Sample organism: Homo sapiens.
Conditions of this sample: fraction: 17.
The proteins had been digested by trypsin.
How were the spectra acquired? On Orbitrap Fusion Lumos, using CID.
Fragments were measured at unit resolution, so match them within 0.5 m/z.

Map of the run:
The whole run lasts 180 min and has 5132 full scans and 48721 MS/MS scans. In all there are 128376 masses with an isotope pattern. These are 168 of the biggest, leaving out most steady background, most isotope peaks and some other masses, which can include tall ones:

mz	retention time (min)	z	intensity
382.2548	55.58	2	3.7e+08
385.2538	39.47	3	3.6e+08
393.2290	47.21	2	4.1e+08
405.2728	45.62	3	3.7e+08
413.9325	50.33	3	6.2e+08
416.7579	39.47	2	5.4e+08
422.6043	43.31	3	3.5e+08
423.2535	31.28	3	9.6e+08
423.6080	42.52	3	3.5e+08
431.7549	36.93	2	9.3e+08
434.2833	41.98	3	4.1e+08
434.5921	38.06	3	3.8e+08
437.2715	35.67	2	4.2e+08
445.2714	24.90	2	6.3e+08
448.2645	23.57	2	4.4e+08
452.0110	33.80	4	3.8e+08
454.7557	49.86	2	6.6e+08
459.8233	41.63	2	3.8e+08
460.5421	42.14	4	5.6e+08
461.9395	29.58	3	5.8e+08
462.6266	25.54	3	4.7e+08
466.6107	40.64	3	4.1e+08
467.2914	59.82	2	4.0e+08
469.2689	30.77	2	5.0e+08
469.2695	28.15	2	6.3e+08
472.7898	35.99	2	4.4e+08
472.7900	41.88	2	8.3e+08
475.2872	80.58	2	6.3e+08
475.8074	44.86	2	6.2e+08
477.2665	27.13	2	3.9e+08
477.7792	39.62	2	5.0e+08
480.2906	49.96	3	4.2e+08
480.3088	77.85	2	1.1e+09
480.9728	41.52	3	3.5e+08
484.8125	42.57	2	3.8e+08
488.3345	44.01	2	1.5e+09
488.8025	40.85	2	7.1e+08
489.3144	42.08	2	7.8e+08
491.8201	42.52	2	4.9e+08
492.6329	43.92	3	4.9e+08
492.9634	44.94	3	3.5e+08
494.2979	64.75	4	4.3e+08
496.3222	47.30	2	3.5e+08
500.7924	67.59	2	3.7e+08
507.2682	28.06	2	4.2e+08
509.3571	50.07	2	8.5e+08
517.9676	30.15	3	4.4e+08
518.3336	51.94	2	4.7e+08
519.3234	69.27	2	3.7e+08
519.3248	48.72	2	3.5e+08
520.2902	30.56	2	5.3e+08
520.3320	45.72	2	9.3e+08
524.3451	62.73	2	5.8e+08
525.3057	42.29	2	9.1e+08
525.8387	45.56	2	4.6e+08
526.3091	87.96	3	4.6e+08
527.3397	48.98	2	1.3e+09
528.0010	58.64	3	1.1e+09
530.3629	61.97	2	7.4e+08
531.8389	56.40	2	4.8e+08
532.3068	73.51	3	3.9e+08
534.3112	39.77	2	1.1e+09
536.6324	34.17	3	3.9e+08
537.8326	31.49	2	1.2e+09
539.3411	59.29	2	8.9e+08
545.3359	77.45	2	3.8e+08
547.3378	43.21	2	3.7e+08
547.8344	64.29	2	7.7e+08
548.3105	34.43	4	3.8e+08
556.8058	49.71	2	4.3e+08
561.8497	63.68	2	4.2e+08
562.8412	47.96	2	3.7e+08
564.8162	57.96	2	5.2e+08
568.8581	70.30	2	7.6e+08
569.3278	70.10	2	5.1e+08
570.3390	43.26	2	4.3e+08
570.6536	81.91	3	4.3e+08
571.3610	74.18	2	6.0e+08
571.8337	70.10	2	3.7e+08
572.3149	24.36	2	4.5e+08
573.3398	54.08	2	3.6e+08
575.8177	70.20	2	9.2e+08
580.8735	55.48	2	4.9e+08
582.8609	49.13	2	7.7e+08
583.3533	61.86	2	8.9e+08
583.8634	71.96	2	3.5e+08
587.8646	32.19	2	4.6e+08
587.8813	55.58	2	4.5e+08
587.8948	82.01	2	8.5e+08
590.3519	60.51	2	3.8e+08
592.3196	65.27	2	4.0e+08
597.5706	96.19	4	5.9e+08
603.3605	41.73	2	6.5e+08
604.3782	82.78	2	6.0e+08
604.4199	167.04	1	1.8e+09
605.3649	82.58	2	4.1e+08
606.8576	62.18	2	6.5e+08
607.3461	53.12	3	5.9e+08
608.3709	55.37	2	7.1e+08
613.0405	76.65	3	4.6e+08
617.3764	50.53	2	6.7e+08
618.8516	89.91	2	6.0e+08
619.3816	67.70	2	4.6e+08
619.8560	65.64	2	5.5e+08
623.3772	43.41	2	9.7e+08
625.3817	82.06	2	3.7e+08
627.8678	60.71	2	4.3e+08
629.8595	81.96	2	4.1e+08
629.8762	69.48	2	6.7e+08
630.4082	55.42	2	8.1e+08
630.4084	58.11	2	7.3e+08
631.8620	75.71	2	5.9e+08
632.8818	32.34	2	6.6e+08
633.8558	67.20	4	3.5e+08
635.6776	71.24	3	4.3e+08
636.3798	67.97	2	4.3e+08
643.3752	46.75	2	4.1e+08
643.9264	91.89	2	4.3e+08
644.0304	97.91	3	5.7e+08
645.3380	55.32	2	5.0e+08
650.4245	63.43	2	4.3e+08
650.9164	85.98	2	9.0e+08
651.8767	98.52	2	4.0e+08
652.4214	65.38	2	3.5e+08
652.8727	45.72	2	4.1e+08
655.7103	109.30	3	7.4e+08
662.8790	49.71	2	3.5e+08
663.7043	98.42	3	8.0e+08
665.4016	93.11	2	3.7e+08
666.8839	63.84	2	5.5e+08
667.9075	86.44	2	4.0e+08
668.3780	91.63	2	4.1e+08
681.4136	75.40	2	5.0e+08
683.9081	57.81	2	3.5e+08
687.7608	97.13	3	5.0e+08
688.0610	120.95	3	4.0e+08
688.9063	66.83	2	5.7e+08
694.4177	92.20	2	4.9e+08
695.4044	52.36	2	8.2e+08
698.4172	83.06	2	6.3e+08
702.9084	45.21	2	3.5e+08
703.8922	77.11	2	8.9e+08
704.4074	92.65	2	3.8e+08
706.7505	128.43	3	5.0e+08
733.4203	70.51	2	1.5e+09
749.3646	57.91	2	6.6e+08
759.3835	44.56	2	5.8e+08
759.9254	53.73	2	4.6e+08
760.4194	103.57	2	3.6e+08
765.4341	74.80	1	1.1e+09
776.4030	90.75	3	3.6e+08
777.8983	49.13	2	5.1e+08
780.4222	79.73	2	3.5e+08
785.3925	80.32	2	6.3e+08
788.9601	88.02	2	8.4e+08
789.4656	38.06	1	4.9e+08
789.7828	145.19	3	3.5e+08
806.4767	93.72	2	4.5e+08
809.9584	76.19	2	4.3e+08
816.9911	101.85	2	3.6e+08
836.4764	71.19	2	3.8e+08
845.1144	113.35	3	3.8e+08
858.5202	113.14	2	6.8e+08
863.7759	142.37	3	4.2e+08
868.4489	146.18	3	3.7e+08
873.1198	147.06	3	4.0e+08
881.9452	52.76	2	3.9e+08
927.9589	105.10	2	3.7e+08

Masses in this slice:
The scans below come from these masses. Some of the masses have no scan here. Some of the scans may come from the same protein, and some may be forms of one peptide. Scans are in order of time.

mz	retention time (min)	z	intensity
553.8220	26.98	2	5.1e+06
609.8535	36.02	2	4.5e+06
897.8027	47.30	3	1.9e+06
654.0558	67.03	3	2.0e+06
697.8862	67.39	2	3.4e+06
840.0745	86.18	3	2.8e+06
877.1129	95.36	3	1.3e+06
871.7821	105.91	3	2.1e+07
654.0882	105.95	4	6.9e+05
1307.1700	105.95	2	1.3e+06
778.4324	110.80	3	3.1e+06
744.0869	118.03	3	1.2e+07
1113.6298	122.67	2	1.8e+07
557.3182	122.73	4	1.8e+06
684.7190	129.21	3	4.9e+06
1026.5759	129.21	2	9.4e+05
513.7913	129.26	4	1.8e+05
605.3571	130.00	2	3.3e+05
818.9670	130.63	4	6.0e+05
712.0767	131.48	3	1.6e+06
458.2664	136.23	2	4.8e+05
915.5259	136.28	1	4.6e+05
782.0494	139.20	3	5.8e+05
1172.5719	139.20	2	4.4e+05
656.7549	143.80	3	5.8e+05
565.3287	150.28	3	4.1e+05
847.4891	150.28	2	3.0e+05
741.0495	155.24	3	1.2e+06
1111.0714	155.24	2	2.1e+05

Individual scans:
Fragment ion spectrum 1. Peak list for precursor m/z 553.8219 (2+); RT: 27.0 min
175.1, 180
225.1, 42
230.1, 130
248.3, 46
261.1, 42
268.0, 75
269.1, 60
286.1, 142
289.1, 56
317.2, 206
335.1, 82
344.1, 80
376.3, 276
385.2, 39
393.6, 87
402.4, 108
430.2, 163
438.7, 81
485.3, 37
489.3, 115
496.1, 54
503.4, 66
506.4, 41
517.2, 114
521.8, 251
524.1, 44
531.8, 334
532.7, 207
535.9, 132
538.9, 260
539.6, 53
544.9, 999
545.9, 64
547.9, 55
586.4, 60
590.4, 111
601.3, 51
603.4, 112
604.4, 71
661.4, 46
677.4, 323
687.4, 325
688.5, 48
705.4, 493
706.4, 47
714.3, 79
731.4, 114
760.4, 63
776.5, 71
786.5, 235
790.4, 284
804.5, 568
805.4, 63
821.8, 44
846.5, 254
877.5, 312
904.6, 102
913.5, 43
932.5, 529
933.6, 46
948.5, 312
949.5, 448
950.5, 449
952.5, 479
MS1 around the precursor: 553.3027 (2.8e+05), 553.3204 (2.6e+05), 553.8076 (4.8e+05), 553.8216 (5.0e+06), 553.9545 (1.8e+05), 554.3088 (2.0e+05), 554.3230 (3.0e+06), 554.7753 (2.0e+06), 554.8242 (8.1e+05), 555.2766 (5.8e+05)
Rank 1: [+229.1629]-SISSTVQR (99%)
Fragment annotation:
ion	m/z
y1	175.1
y4	503.4
y5	590.4
y6	677.4
y7	790.4
b1	317.2
b2	430.2
b3	517.2
b4	604.4
b5	705.4
b6	804.5
b7	932.5
y2-NH3	286.1
y3-NH3	385.2
y4-H2O	485.3
b4-H2O	586.4
b5-H2O	687.4
b6-H2O	786.5
a1	289.1
a3	489.3
a6	776.5
a2 or y3	402.4
p-H2O²⁺	544.9
b5-H2O M+1	688.5
b5 M+1	706.4
b6 M+1	805.4
b7 M+1	933.6

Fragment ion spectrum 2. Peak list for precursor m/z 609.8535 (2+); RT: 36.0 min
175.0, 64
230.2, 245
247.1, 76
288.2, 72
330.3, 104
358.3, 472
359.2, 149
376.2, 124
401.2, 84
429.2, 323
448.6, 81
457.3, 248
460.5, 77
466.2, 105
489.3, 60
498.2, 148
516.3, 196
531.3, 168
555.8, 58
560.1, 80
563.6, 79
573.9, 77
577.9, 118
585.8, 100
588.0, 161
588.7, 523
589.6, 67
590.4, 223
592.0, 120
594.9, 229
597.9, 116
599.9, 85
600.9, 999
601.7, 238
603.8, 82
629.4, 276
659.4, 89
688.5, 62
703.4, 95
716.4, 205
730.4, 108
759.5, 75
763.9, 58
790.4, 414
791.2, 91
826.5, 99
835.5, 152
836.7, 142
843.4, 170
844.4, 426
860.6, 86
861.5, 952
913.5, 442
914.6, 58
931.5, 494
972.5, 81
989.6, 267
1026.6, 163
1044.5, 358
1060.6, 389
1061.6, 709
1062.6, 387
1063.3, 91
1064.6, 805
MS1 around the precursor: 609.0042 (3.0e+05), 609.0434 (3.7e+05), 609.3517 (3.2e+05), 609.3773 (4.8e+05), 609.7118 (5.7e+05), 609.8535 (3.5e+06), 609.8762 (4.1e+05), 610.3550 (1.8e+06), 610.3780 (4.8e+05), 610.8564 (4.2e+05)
Rank 1: [+229.1629]-QASLSQSIR (99%)
Fragment annotation:
ion	m/z
y1	175.0
y2	288.2
y5	590.4
y6	703.4
y7	790.4
y8	861.5
b1	358.3
b2	429.2
b3	516.3
b4	629.4
b5	716.4
b6	844.4
b7	931.5
b8	1044.5
y8-H2O	843.4
b3-H2O	498.2
b6-H2O	826.5
b7-H2O	913.5
b8-H2O	1026.6
a1	330.3
a2	401.2
a5	688.5
p-H2O²⁺	600.9
b1 M+1	359.2

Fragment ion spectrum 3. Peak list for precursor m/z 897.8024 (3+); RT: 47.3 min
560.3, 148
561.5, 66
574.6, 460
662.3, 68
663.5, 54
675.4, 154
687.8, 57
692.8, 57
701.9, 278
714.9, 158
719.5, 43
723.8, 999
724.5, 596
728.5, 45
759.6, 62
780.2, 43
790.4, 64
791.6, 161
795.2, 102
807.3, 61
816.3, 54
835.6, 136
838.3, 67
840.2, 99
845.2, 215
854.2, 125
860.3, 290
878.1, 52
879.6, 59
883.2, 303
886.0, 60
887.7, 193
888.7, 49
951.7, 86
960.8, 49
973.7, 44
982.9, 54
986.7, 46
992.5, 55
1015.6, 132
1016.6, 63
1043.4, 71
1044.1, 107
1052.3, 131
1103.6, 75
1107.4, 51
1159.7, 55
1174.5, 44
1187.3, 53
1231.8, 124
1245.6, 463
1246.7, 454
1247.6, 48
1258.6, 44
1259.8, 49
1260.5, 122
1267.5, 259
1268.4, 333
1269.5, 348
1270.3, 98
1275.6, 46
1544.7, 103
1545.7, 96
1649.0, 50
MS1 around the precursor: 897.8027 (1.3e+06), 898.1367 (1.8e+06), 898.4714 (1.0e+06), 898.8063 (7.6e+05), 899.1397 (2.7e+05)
Rank 1: [+229.1629]-GSSGGSGAK[+229.1629]PSDAASEAARPATSTL (99%)
Fragment annotation:
ion	m/z
y8	816.3
y9	887.7
y11	1103.6
y12	1174.5
y13	1245.6
y15²⁺	724.5
y16	1544.7
y17²⁺	951.7
y19²⁺	1015.6
y23²⁺	1159.7
b6	662.3
b8	790.4
b9²⁺	574.6
b12²⁺	723.8
b13²⁺	759.6
b14²⁺	795.2
b19²⁺	1052.3
b19³⁺	701.9
b22³⁺	791.6
b24³⁺	854.2
b12-H2O²⁺	714.9
y9 M+1	888.7
y13 M+1	1246.7
y16 M+1	1545.7

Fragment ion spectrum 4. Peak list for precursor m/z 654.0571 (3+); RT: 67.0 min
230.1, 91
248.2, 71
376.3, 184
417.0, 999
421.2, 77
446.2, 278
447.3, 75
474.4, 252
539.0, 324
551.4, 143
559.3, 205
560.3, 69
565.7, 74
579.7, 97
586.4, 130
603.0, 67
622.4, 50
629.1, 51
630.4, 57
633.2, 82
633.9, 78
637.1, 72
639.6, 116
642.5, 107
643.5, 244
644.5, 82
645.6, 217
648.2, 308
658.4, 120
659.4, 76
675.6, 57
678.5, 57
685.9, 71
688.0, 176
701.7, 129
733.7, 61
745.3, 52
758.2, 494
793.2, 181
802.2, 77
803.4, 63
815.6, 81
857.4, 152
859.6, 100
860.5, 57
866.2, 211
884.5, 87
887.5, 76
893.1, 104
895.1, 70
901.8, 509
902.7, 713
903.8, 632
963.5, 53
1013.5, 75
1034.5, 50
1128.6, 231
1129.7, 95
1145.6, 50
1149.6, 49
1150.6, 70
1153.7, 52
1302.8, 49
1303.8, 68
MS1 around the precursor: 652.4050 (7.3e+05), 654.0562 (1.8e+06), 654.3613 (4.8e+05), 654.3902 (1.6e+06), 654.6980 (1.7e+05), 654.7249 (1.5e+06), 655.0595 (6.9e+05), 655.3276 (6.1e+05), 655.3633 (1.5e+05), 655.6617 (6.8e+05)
Rank 1: [+229.1629]-TDLVPEEDVK[+229.1629]K[+229.1629] (99%)
Fragment annotation:
ion	m/z
y1	376.3
y3²⁺	417.0
y4²⁺	474.4
y5²⁺	539.0
y7	1302.8
y8²⁺	701.7
y9²⁺	758.2
y10²⁺	815.6
b2	446.2
b3	559.3
b4	658.4
b6	884.5
b7	1013.5
b8	1128.6
b10²⁺	793.2
p-H2O³⁺	648.2
b2 M+1	447.3
b3 M+1	560.3
b8 M+1	1129.7

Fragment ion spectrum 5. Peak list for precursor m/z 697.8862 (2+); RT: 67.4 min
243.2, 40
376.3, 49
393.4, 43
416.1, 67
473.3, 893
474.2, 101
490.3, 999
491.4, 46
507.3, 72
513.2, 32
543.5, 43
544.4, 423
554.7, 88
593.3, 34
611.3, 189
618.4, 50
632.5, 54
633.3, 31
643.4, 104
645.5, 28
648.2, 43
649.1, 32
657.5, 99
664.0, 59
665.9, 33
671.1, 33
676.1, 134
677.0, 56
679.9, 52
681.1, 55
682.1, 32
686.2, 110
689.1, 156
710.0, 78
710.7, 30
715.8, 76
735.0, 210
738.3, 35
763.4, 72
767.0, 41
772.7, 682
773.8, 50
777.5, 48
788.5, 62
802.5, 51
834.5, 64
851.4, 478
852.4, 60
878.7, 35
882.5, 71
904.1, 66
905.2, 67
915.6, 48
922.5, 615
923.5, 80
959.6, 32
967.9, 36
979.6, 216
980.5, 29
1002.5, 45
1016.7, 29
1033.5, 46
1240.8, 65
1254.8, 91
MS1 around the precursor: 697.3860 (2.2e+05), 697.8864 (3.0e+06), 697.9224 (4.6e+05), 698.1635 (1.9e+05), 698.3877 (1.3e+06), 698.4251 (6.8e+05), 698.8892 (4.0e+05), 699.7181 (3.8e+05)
Rank 1: [+42.0106]-MNQPPQIAPK[+229.1629] (99%)
Fragment annotation:
ion	m/z
y1	376.3
y2	473.3
y3	544.4
y4	657.5
y5²⁺	393.4
y6	882.5
y7	979.6
y7²⁺	490.3
y8²⁺	554.7
y9²⁺	611.3
b3	416.1
b4	513.2
b6	738.3
b7	851.4
b8	922.5
b5-NH3	593.3
b7-NH3	834.5
b9-NH3	1002.5
p-H2O²⁺	689.1
y2 M+1	474.2
b7 M+1	852.4
b8 M+1	923.5
y7 M+1	980.5

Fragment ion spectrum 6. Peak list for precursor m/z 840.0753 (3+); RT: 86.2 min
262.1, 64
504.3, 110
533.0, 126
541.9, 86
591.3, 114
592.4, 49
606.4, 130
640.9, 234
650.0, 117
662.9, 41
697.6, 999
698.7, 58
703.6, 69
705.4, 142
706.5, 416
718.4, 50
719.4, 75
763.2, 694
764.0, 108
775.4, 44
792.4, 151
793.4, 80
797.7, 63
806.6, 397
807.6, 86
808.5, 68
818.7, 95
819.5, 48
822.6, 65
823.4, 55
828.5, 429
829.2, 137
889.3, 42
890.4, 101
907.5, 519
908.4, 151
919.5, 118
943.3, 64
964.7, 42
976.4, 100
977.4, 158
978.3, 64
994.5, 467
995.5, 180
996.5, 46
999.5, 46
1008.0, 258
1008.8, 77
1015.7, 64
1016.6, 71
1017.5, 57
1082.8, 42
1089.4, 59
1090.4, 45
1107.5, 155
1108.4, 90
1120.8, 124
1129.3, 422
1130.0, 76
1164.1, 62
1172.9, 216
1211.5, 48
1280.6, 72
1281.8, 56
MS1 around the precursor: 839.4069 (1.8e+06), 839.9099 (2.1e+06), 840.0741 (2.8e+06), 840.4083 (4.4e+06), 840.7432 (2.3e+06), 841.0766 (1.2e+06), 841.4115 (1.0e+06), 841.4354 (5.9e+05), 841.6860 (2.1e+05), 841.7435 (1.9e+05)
Rank 1: [+229.1629]-TTATVDTYESLLSDSNSNQSR (99%)
Fragment annotation:
ion	m/z
y2	262.1
y4	504.3
y5	591.3
y6	705.4
y7	792.4
y9	994.5
y10	1107.5
y18²⁺	1008.8
b5	703.6
b7	919.5
b8²⁺	541.9
b9	1211.5
b9²⁺	606.4
b10²⁺	650.0
b11²⁺	706.5
b12²⁺	763.2
b13²⁺	806.6
b16²⁺	964.7
b17²⁺	1008.0
b19²⁺	1129.3
b20²⁺	1172.9
y7-NH3	775.4
y8-H2O	889.3
y8-NH3	890.4
y9-H2O	976.4
y9-NH3	977.4
b10-H2O	1280.6
b10-H2O²⁺	640.9
b11-H2O²⁺	697.6
y8 or b15²⁺	907.5
y5 M+1	592.4
y7 M+1	793.4
y9-NH3 M+1	978.3
y9 M+1	995.5
y10 M+1	1108.4
b10-H2O M+1	1281.8

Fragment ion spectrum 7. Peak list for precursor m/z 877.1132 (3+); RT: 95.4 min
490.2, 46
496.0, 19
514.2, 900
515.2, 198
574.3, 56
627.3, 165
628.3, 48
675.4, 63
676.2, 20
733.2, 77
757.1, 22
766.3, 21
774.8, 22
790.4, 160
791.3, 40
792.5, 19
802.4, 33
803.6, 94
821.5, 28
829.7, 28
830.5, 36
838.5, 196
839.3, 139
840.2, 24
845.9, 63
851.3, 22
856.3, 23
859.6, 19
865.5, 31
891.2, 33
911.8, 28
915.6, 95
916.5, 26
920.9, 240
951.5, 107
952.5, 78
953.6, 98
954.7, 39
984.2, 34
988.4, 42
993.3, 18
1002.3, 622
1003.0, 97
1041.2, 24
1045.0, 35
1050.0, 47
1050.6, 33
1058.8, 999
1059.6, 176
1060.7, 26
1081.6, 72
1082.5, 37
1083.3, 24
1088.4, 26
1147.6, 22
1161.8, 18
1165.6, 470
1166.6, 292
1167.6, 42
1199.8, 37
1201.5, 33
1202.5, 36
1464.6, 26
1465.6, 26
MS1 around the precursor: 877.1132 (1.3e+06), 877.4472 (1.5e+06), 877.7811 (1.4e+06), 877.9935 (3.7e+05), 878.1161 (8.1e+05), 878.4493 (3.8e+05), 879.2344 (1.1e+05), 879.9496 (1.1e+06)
Rank 1: [+229.1629]-M[+15.9949]IPSQISYPASQGAYYIPGQGR (90%)
Fragment annotation:
ion	m/z
y5	514.2
y6	627.3
y7	790.4
y8	953.6
y10	1081.6
y14	1464.6
b2	490.2
b5	802.4
b6	915.6
b8	1165.6
b13²⁺	803.6
b15²⁺	920.9
b16²⁺	1002.3
b17²⁺	1058.8
b20²⁺	1199.8
b8-H2O	1147.6
y5 M+1	515.2
y6 M+1	628.3
y7 M+1	791.3
b6 M+1	916.5
y8 M+1	954.7
y10 M+1	1082.5
b8 M+1	1166.6
y14 M+1	1465.6

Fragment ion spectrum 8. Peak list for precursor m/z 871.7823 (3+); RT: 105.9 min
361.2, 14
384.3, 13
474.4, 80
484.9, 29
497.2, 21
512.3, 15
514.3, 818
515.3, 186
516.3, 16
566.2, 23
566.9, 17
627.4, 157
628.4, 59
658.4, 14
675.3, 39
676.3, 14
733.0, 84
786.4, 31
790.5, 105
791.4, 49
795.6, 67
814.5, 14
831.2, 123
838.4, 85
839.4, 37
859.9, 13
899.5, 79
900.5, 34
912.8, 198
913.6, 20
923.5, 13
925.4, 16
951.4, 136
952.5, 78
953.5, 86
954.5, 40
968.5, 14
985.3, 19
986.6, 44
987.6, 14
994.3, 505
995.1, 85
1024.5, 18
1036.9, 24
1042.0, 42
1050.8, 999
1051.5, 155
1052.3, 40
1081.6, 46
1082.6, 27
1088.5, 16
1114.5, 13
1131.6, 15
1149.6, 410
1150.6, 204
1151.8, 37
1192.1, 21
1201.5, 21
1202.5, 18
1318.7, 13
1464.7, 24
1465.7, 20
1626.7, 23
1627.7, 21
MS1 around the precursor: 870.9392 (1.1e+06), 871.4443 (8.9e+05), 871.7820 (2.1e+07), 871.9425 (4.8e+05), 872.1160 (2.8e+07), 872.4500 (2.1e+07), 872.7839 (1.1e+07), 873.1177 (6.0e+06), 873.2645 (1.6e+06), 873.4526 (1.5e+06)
Relative to scan 7, this peptide measures about 15.99 Da lighter. Recurring here: that scan's y5, y6, y7, y8, y10 and y14. Shifted by that mass, divided by the ion's charge: that scan's b2 to 474.4, b5 to 786.4, b6 to 899.5, b8 to 1149.6, b13²⁺ to 795.6.
Rank 1: [+229.1629]-MIPSQISYPASQGAYYIPGQGR (99%)
Fragment annotation:
ion	m/z
y5	514.3
y6	627.4
y7	790.5
y8	953.5
y9	1024.5
y10	1081.6
y14	1464.7
y14²⁺	733.0
b1	361.2
b2	474.4
b4	658.4
b5	786.4
b6	899.5
b7	986.6
b8	1149.6
b13²⁺	795.6
b14²⁺	831.2
b15²⁺	912.8
b16²⁺	994.3
b17²⁺	1050.8
y5-NH3	497.2
y13-H2O²⁺	675.3
y5 M+1	515.3
y6 M+1	628.4
y7 M+1	791.4
b6 M+1	900.5
y8 M+1	954.5
b7 M+1	987.6
y10 M+1	1082.6
b8 M+1	1150.6
y14 M+1	1465.7

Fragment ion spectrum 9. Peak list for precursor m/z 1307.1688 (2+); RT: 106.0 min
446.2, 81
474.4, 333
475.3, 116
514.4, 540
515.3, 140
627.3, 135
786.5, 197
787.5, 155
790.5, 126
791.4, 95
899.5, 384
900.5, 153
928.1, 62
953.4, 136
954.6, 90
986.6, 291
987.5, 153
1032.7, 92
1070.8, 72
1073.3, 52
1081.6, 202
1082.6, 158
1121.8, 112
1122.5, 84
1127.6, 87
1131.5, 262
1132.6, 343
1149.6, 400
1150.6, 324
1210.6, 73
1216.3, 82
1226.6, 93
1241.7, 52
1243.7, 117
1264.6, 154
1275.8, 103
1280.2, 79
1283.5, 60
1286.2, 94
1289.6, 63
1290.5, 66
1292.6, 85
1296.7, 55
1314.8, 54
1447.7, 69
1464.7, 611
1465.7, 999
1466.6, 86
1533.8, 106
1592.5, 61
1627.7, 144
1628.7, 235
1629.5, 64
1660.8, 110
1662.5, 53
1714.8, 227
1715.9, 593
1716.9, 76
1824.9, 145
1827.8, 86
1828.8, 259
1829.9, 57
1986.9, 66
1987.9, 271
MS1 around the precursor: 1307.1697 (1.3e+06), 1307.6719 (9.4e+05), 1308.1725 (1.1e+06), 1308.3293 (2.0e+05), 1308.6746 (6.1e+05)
The same neutral mass as scan 8, in a different charge state and at about the same time. Shared peaks include scan 8's b7, b8, y5, y6, y7, y8, y10 and y14.
Rank 1: [+229.1629]-MIPSQISYPASQGAYYIPGQGR (99%)
Fragment annotation:
ion	m/z
y5	514.4
y6	627.3
y7	790.5
y8	953.4
y10	1081.6
y12	1296.7
y14	1464.7
y15	1627.7
y16	1714.8
y17	1827.8
y20²⁺	1070.8
b2	474.4
b5	786.5
b6	899.5
b7	986.6
b8	1149.6
b14	1660.8
b16	1986.9
y14-NH3	1447.7
b8-H2O	1131.5
b8-NH3	1132.6
a2	446.2
a8	1121.8
a10	1289.6
b2 M+1	475.3
y5 M+1	515.3
b6 M+1	900.5
y8 M+1	954.6
b7 M+1	987.5
y10 M+1	1082.6
b8 M+1	1150.6

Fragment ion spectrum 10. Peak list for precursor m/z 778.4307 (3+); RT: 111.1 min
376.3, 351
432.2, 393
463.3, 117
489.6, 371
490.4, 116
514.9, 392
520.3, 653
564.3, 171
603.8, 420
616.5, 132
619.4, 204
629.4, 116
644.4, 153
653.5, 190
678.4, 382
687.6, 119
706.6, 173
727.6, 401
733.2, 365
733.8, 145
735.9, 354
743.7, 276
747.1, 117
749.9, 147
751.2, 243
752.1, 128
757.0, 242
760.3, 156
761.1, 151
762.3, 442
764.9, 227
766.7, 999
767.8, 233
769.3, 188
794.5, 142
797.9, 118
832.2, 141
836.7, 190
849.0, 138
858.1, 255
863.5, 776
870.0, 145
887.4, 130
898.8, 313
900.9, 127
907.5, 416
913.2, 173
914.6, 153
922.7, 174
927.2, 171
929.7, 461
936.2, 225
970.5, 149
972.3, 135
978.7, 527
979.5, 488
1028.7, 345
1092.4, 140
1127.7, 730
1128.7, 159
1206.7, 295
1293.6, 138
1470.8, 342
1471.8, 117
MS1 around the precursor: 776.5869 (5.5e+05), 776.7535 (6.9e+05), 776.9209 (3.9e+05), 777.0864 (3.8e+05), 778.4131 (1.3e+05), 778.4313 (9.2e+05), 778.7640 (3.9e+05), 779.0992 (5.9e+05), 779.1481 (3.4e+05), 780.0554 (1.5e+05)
Rank 1: [+229.1629]-LITSVADVVNNDPM[+15.9949]VGSK[+229.1629] (99%)
Fragment annotation:
ion	m/z
y1	376.3
y2	463.3
y3	520.3
y4	619.4
y5	766.7
y6	863.5
y6²⁺	432.2
y7	978.7
y8	1092.4
y9	1206.7
y9²⁺	603.8
y10²⁺	653.5
y12²⁺	760.3
b4	644.4
b5	743.7
b7	929.7
b8	1028.7
b9	1127.7
b9²⁺	564.3
b11²⁺	678.4
b12	1470.8
b12²⁺	735.9
b14²⁺	858.1
b15²⁺	907.5
b16²⁺	936.2
y14-H2O²⁺	836.7
b14-H2O²⁺	849.0
b15-H2O²⁺	898.8
b16-H2O²⁺	927.2
a4	616.5
y5 M+1	767.8
b9 M+1	1128.7
b12 M+1	1471.8

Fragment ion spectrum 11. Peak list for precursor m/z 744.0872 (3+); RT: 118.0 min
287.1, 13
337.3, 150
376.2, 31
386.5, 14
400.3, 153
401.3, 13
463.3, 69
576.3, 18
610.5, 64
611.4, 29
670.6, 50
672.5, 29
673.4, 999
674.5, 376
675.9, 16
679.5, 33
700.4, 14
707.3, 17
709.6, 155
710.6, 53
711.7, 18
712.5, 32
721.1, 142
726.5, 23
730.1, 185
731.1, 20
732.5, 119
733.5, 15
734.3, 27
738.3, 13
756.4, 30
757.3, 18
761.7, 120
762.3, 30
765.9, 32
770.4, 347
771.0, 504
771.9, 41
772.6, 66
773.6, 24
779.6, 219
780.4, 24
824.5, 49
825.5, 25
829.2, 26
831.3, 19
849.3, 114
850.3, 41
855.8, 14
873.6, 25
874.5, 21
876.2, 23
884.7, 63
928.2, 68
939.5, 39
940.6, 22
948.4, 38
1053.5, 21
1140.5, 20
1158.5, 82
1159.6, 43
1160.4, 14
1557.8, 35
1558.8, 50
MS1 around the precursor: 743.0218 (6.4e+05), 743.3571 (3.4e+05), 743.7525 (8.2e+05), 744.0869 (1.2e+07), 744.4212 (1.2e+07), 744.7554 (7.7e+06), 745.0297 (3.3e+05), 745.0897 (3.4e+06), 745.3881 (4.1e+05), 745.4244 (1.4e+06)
Rank 1: [+229.1629]-GLPLVDDGGW[+3.9949]NTVPISK[+229.1629] (85%)
Fragment annotation:
ion	m/z
y1	376.2
y2	463.3
y4	673.4
y4²⁺	337.3
y5	772.6
y6	873.6
y12²⁺	761.7
b2	400.3
b4	610.5
b5	709.6
b6	824.5
b7	939.5
b9	1053.5
b11²⁺	679.5
b12²⁺	730.1
b13	1557.8
b13²⁺	779.6
b15²⁺	884.7
b16²⁺	928.2
b12-H2O²⁺	721.1
b13-H2O²⁺	770.4
b2 M+1	401.3
b4 M+1	611.4
y4 M+1	674.5
b5 M+1	710.6
y5 M+1	773.6
b6 M+1	825.5
b7 M+1	940.6

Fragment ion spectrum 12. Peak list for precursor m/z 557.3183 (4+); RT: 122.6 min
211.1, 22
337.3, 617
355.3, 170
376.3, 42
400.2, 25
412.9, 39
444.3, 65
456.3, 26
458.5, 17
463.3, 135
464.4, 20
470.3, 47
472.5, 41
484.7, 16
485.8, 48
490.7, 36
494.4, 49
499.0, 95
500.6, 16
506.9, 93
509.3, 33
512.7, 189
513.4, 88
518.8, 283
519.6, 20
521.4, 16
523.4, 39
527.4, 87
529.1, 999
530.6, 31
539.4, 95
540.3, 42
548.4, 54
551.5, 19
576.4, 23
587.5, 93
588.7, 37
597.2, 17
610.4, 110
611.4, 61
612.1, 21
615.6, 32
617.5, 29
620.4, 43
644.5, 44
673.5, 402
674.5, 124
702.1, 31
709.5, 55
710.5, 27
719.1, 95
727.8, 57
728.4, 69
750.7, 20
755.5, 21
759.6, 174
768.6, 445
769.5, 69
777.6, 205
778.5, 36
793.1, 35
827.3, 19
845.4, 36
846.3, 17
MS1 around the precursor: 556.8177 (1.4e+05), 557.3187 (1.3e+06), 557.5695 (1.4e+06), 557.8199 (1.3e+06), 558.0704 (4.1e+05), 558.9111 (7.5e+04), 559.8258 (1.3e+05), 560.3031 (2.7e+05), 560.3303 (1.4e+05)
Against scan 11, this peptide measures about 4.00 Da lighter. Shared peaks include that scan's b2, b4, b5, y1, y2, y4 and y4²⁺. Moved by the same mass, divided by the ion's charge: scan 11's b13²⁺ to 777.6, y12²⁺ to 759.6.
Rank 1: [+229.1629]-GLPLVDDGGWNTVPISK[+229.1629] (99%)
Fragment annotation:
ion	m/z
y1	376.3
y2	463.3
y3	576.4
y4	673.5
y4²⁺	337.3
y8²⁺	587.5
y10²⁺	644.5
y11²⁺	702.1
y12²⁺	759.6
b2	400.2
b4	610.4
b5	709.5
b5²⁺	355.3
b8²⁺	499.0
b9²⁺	527.4
b10²⁺	620.4
b13²⁺	777.6
y5-NH3	755.5
b12-H2O²⁺	719.1
b13-H2O²⁺	768.6
y2 M+1	464.4
y4 M+1	674.5
b5 M+1	710.5

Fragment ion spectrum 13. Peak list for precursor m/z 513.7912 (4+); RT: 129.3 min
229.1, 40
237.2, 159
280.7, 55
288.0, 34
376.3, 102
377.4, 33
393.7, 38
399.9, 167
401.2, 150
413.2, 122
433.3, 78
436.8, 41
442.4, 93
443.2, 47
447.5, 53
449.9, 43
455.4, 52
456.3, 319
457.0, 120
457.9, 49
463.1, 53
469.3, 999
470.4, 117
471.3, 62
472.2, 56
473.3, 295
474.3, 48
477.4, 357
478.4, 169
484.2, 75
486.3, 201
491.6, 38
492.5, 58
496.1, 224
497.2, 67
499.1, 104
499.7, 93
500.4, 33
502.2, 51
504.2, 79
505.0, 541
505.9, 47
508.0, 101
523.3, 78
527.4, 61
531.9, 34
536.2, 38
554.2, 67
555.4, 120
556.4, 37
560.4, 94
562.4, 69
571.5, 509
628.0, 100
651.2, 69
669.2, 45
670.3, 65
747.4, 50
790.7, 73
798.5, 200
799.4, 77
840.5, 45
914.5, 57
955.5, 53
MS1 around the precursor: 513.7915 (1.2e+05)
Rank 1: [+229.1629]-LVIDQIDN[+0.9840]GFFSPK[+229.1629] (85%); or [+229.1629]-LVIDQ[+0.9840]IDNGFFSPK[+229.1629] (5%)
Fragment annotation, taking the likeliest candidate:
ion	m/z
y1	376.3
y2	473.3
y2²⁺	237.2
y3	560.4
y3²⁺	280.7
y9²⁺	628.0
b2	442.4
b3	555.4
b5	798.5
b5²⁺	399.9
a3	527.4
b7-H2O²⁺ or y7-H2O²⁺	505.0
y8²⁺ or b8²⁺	571.5
y1 M+1	377.4
y2 M+1	474.3
b3 M+1	556.4
b5 M+1	799.4

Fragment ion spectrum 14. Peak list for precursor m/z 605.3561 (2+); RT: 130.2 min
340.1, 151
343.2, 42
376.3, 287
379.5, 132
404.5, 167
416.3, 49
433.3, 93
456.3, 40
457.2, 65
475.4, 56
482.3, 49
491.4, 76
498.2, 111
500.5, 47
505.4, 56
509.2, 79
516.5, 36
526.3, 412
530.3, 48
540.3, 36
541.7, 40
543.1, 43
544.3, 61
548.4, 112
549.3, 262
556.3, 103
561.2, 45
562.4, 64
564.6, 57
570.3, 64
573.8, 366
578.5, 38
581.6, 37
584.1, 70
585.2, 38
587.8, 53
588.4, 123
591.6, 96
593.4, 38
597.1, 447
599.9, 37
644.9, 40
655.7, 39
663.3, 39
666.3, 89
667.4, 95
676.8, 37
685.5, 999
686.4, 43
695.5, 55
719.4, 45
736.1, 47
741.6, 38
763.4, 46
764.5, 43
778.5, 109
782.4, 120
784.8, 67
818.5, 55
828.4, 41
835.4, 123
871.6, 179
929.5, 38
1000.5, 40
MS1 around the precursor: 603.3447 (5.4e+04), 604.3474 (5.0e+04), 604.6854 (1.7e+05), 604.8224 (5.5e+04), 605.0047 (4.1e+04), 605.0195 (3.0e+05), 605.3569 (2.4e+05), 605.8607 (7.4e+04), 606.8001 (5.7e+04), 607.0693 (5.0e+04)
Rank 1: not identified

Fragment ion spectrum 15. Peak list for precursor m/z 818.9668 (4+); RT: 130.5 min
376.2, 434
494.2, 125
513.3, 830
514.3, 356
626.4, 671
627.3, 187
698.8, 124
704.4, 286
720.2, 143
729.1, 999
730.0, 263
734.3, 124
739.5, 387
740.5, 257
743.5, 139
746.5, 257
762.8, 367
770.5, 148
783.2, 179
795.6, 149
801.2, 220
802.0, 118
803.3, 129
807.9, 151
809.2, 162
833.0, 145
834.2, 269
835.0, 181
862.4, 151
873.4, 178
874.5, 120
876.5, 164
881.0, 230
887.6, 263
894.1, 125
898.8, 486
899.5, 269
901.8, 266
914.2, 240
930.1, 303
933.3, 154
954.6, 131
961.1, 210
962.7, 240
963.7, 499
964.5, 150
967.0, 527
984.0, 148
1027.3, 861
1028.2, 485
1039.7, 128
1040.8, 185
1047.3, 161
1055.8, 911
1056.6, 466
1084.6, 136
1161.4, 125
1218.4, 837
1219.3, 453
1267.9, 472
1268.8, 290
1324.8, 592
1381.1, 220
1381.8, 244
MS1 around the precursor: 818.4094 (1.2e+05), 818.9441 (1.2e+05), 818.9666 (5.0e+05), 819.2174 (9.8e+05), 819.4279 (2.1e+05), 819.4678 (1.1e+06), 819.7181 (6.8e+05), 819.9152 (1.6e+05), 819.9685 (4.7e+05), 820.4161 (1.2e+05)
Rank 1: [+229.1629]-GMEVVQLNLSRPIEEQGPLDVIIHK[+229.1629] (99%)
Fragment annotation:
ion	m/z
y1	376.2
y2	513.3
y3	626.4
y4	739.5
b6	873.4
b11²⁺	729.1
b13²⁺	834.2
b14²⁺	898.8
b16²⁺	1027.3
b17²⁺	1055.8
b20²⁺	1218.4
b21²⁺	1267.9
b23²⁺	1381.1
y2 M+1	514.3
y3 M+1	627.3
b6 M+1	874.5

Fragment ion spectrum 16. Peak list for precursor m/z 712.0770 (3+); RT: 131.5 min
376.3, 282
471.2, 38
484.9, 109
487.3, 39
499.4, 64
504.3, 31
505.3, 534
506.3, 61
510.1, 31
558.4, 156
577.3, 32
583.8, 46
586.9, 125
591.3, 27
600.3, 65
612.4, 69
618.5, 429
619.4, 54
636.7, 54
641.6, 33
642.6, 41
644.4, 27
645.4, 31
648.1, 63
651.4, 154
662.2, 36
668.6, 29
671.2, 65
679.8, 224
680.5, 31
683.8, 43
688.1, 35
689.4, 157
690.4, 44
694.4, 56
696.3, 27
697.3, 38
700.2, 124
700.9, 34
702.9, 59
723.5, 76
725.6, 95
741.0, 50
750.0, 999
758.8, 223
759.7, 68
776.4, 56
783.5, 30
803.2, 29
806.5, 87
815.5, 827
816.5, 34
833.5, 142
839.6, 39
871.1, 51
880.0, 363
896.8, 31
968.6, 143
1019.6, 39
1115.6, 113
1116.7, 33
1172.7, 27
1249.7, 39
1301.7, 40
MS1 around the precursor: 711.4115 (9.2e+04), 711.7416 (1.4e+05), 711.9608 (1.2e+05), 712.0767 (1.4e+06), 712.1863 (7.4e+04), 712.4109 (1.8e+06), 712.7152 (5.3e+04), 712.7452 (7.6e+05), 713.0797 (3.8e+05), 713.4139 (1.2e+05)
Rank 1: [+229.1629]-VAVILNEFGEGSALEK[+229.1629] (99%)
Fragment annotation:
ion	m/z
y1	376.3
y2	505.3
y3	618.5
y4	689.4
y5	776.4
y6	833.5
y8	1019.6
y9²⁺	583.8
b3	499.4
b4	612.4
b5	725.6
b6	839.6
b7	968.6
b7²⁺	484.9
b8	1115.6
b8²⁺	558.4
b9	1172.7
b9²⁺	586.9
b10	1301.7
b10²⁺	651.4
b11²⁺	679.8
b12²⁺	723.5
b13²⁺	758.8
b14²⁺	815.5
b15²⁺	880.0
y2-H2O	487.3
b13-H2O²⁺	750.0
b14-H2O²⁺	806.5
y2 M+1	506.3
y3 M+1	619.4
y4 M+1	690.4
b8 M+1	1116.7

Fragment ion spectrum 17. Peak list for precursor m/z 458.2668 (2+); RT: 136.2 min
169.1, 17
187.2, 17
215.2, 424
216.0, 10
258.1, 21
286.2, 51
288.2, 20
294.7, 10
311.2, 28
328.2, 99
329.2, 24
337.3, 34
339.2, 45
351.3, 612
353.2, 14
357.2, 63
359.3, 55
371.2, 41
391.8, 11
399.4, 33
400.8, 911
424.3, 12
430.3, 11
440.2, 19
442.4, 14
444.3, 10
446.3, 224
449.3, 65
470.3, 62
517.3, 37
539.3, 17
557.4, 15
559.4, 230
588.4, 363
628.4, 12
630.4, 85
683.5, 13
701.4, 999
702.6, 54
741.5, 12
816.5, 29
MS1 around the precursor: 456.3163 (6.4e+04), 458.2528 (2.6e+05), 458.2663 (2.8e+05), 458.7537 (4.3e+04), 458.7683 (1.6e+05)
Rank 1: [+42.0106]-NVTSIALR (85%)
Fragment annotation:
ion	m/z
y2	288.2
y3	359.3
y5	559.4
b3	357.2
b3-H2O	339.2
p-H2O²⁺	449.3

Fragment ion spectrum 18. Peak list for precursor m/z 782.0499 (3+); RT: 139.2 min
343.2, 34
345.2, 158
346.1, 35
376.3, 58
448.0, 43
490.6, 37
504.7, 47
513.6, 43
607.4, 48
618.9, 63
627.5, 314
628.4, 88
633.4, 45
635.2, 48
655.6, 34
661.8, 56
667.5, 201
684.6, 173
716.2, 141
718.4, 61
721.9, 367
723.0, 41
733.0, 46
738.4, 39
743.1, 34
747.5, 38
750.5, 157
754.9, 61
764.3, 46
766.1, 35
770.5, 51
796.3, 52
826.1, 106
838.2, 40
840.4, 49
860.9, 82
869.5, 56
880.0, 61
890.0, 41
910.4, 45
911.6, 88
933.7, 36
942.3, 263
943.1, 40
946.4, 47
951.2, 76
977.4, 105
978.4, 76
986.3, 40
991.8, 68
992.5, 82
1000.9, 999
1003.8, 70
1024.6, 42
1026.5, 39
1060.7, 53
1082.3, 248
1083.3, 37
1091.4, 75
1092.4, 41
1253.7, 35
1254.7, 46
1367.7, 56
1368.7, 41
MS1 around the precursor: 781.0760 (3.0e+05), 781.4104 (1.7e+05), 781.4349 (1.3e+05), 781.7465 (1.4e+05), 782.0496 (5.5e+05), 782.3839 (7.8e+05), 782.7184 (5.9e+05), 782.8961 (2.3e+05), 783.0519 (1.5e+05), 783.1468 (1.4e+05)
Rank 1: [+229.1629]-IPDPSTWNLNPDASYVYY (90%)
Fragment annotation:
ion	m/z
y2	345.2
y4	607.4
y8	977.4
y9	1091.4
b1	343.2
b6	840.4
b7	1026.5
b9	1253.7
b9²⁺	627.5
b10	1367.7
b10²⁺	684.6
b11²⁺	733.0
b13²⁺	826.1
b14²⁺	869.5
b15²⁺	951.2
b16²⁺	1000.9
b17²⁺	1082.3
b14-H2O²⁺ or b14-NH3²⁺	860.9
y17-H2O²⁺ or b16-NH3²⁺	992.5
y8 M+1	978.4
y9 M+1	1092.4
b10 M+1	1368.7

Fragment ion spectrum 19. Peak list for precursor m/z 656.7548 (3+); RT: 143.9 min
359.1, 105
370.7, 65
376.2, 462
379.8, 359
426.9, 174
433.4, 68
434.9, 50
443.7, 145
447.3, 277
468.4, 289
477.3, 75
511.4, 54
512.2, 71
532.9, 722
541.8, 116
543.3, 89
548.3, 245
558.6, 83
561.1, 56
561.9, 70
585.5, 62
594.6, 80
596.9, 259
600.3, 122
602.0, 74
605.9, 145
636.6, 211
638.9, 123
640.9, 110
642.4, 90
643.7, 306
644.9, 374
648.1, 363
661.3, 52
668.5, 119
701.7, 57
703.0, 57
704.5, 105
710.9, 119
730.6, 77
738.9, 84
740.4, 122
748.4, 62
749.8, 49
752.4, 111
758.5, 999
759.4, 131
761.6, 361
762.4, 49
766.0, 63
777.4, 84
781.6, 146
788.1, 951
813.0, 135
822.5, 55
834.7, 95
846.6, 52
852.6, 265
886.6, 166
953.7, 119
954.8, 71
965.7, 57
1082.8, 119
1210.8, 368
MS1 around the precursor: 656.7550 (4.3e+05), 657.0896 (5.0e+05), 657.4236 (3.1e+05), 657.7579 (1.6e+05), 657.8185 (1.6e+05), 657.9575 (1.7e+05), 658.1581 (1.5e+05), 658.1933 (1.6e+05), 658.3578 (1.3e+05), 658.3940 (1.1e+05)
Rank 1: [+229.1629]-LLVILATEQPLTAK[+229.1629] (99%)
Fragment annotation:
ion	m/z
y1	376.2
y2	447.3
y3	548.3
y4	661.3
y5	758.5
y5²⁺	379.8
y6	886.6
y6²⁺	443.7
y9²⁺	594.6
b4	668.5
b5	781.6
b6	852.6
b7	953.7
b7²⁺	477.3
b8	1082.8
b8²⁺	541.8
b9	1210.8
b9²⁺	605.9
b11²⁺	710.9
b12²⁺	761.6
y9-H2O²⁺	585.5
b6-H2O	834.7
b7-H2O²⁺	468.4
b8-H2O²⁺	532.9
b9-H2O²⁺	596.9
b13-H2O²⁺	788.1
y5 M+1	759.4
b7 M+1	954.8

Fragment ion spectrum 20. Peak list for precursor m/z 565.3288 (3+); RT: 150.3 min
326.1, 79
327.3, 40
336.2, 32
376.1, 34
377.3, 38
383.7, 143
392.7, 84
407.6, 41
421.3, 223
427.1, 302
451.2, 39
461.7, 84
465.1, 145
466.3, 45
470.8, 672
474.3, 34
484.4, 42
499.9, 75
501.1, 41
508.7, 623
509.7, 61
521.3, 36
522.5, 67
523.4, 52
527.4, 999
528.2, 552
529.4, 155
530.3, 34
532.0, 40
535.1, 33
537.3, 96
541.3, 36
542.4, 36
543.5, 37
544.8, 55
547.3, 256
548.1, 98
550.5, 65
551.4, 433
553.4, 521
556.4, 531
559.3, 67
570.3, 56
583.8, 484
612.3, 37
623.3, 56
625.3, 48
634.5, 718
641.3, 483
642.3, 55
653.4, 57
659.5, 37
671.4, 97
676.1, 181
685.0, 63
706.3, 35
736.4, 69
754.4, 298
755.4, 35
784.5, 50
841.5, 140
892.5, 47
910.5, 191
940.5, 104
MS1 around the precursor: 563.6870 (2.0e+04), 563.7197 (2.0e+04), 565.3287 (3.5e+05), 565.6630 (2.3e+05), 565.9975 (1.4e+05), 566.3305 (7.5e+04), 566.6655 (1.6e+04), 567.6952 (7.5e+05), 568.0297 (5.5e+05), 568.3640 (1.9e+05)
Rank 1: [+229.1629]-VLQTLGVLLTTC[+47.9847]R (85%)
Fragment annotation:
ion	m/z
y2	326.1
y3	427.1
y4	528.2
y5	641.3
y6	754.4
y8	910.5
b3	570.3
b4	671.4
b5	784.5
b5²⁺	392.7
b6	841.5
b6²⁺	421.3
b7	940.5
b7²⁺	470.8
b8²⁺	527.4
b9²⁺	583.8
b10²⁺	634.5
b11²⁺	685.0
b4-H2O	653.4
b7-H2O²⁺	461.7
b11-H2O²⁺	676.1
y5 M+1	642.3
y6 M+1	755.4

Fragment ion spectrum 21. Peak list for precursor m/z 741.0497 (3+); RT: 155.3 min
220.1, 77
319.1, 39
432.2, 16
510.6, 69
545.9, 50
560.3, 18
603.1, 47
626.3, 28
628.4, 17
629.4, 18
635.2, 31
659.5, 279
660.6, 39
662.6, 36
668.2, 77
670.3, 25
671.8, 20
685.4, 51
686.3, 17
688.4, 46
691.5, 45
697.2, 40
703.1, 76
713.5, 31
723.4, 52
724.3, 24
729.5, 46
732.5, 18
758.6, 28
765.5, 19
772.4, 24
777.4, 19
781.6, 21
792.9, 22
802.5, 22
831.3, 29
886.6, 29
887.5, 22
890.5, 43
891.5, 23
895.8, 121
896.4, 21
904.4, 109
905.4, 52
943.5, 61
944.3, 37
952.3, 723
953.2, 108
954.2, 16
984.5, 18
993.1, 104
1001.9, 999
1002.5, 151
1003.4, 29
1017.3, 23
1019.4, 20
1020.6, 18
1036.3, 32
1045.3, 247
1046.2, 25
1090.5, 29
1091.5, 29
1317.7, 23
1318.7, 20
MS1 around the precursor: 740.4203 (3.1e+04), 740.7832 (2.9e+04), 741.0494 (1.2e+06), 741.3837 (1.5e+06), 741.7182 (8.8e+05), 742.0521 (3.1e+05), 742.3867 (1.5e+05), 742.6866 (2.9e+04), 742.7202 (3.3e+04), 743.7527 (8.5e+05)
Rank 1: [+229.1629]-VFDWIEANLSEQQIVSN (99%)
Fragment annotation:
ion	m/z
y2	220.1
y3	319.1
y4	432.2
y6	688.4
y8	904.4
b4	777.4
b5	890.5
b7	1090.5
b9	1317.7
b9²⁺	659.5
b10²⁺	703.1
b13²⁺	895.8
b14²⁺	952.3
b15²⁺	1001.9
b16²⁺	1045.3
y6-H2O	670.3
b6-NH3	1002.5
b5 M+1	891.5
y8 M+1	905.4
b6-NH3 M+1	1003.4
b9 M+1	1318.7

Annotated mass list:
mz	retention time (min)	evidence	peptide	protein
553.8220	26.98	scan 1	[+229.1629]-SISSTVQR	RHBDF2
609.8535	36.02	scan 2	[+229.1629]-QASLSQSIR	RHBDF2
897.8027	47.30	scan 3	[+229.1629]-GSSGGSGAK[+229.1629]PSDAASEAARPATSTL	EIF4G1
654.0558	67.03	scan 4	[+229.1629]-TDLVPEEDVK[+229.1629]K[+229.1629]	ZNG1A (or a close relative)
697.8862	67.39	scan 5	[+42.0106]-MNQPPQIAPK[+229.1629]	EIF4G1
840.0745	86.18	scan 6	[+229.1629]-TTATVDTYESLLSDSNSNQSR	DENND4C
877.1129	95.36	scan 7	[+229.1629]-M[+15.9949]IPSQISYPASQGAYYIPGQGR	EIF4G1
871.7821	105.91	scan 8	[+229.1629]-MIPSQISYPASQGAYYIPGQGR	EIF4G1
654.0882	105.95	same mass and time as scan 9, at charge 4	[+229.1629]-MIPSQISYPASQGAYYIPGQGR	EIF4G1
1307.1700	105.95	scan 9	[+229.1629]-MIPSQISYPASQGAYYIPGQGR	EIF4G1
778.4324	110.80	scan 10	[+229.1629]-LITSVADVVNNDPM[+15.9949]VGSK[+229.1629]	PYGL
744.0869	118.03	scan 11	[+229.1629]-GLPLVDDGGW[+3.9949]NTVPISK[+229.1629]	EIF4G1
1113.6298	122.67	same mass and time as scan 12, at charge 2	[+229.1629]-GLPLVDDGGWNTVPISK[+229.1629]	EIF4G1
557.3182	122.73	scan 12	[+229.1629]-GLPLVDDGGWNTVPISK[+229.1629]	EIF4G1
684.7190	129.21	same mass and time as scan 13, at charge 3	[+229.1629]-LVIDQIDN[+0.9840]GFFSPK[+229.1629]	PYGL
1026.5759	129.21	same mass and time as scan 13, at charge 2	[+229.1629]-LVIDQIDN[+0.9840]GFFSPK[+229.1629]	PYGL
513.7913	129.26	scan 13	[+229.1629]-LVIDQIDN[+0.9840]GFFSPK[+229.1629]	PYGL
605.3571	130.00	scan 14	unknown	-
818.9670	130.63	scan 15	[+229.1629]-GMEVVQLNLSRPIEEQGPLDVIIHK[+229.1629]	ITPK1
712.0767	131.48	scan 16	[+229.1629]-VAVILNEFGEGSALEK[+229.1629]	ZNG1A (or a close relative)
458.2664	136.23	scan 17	[+42.0106]-NVTSIALR	RMI1
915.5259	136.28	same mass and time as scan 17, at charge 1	[+42.0106]-NVTSIALR	RMI1
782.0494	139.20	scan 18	[+229.1629]-IPDPSTWNLNPDASYVYY	PSAT1
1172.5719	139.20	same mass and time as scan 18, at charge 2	[+229.1629]-IPDPSTWNLNPDASYVYY	PSAT1
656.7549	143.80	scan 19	[+229.1629]-LLVILATEQPLTAK[+229.1629]	SIL1
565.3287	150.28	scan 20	[+229.1629]-VLQTLGVLLTTC[+47.9847]R	SIL1
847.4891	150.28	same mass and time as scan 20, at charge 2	[+229.1629]-VLQTLGVLLTTC[+47.9847]R	SIL1
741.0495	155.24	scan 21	[+229.1629]-VFDWIEANLSEQQIVSN	EIF4G1
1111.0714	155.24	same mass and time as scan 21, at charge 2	[+229.1629]-VFDWIEANLSEQQIVSN	EIF4G1

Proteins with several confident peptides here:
- Scans 1 and 2: 2 peptides of Inactive rhomboid protein 2 (RHBDF2, Q6PJF5). These scans cover residues 111-119 and 385-392 of its 856 residues.
- Scans 3, 5, 7, 8, 9, 11, 12 and 21: 5 peptides of Eukaryotic translation initiation factor 4 gamma 1 (EIF4G1, Q04637). These scans cover residues 89-110, 165-174, 1043-1059, 1096-1120 and 1460-1476 of its 1599 residues.
- Scans 4 and 16: 2 peptides of Zinc-regulated GTPase metalloprotein activator 1A (ZNG1A, Q9BRT8). These scans cover residues 71-86 and 205-215 of its 395 residues. Each could also come from a close relative.
- Scans 10 and 13: 2 peptides of Glycogen phosphorylase, liver form (PYGL, P06737). These scans cover residues 623-640 and 741-754 of its 847 residues.
- Scans 19 and 20: 2 peptides of Nucleotide exchange factor SIL1 (SIL1, Q9H173). These scans cover residues 273-286 and 397-409 of its 461 residues.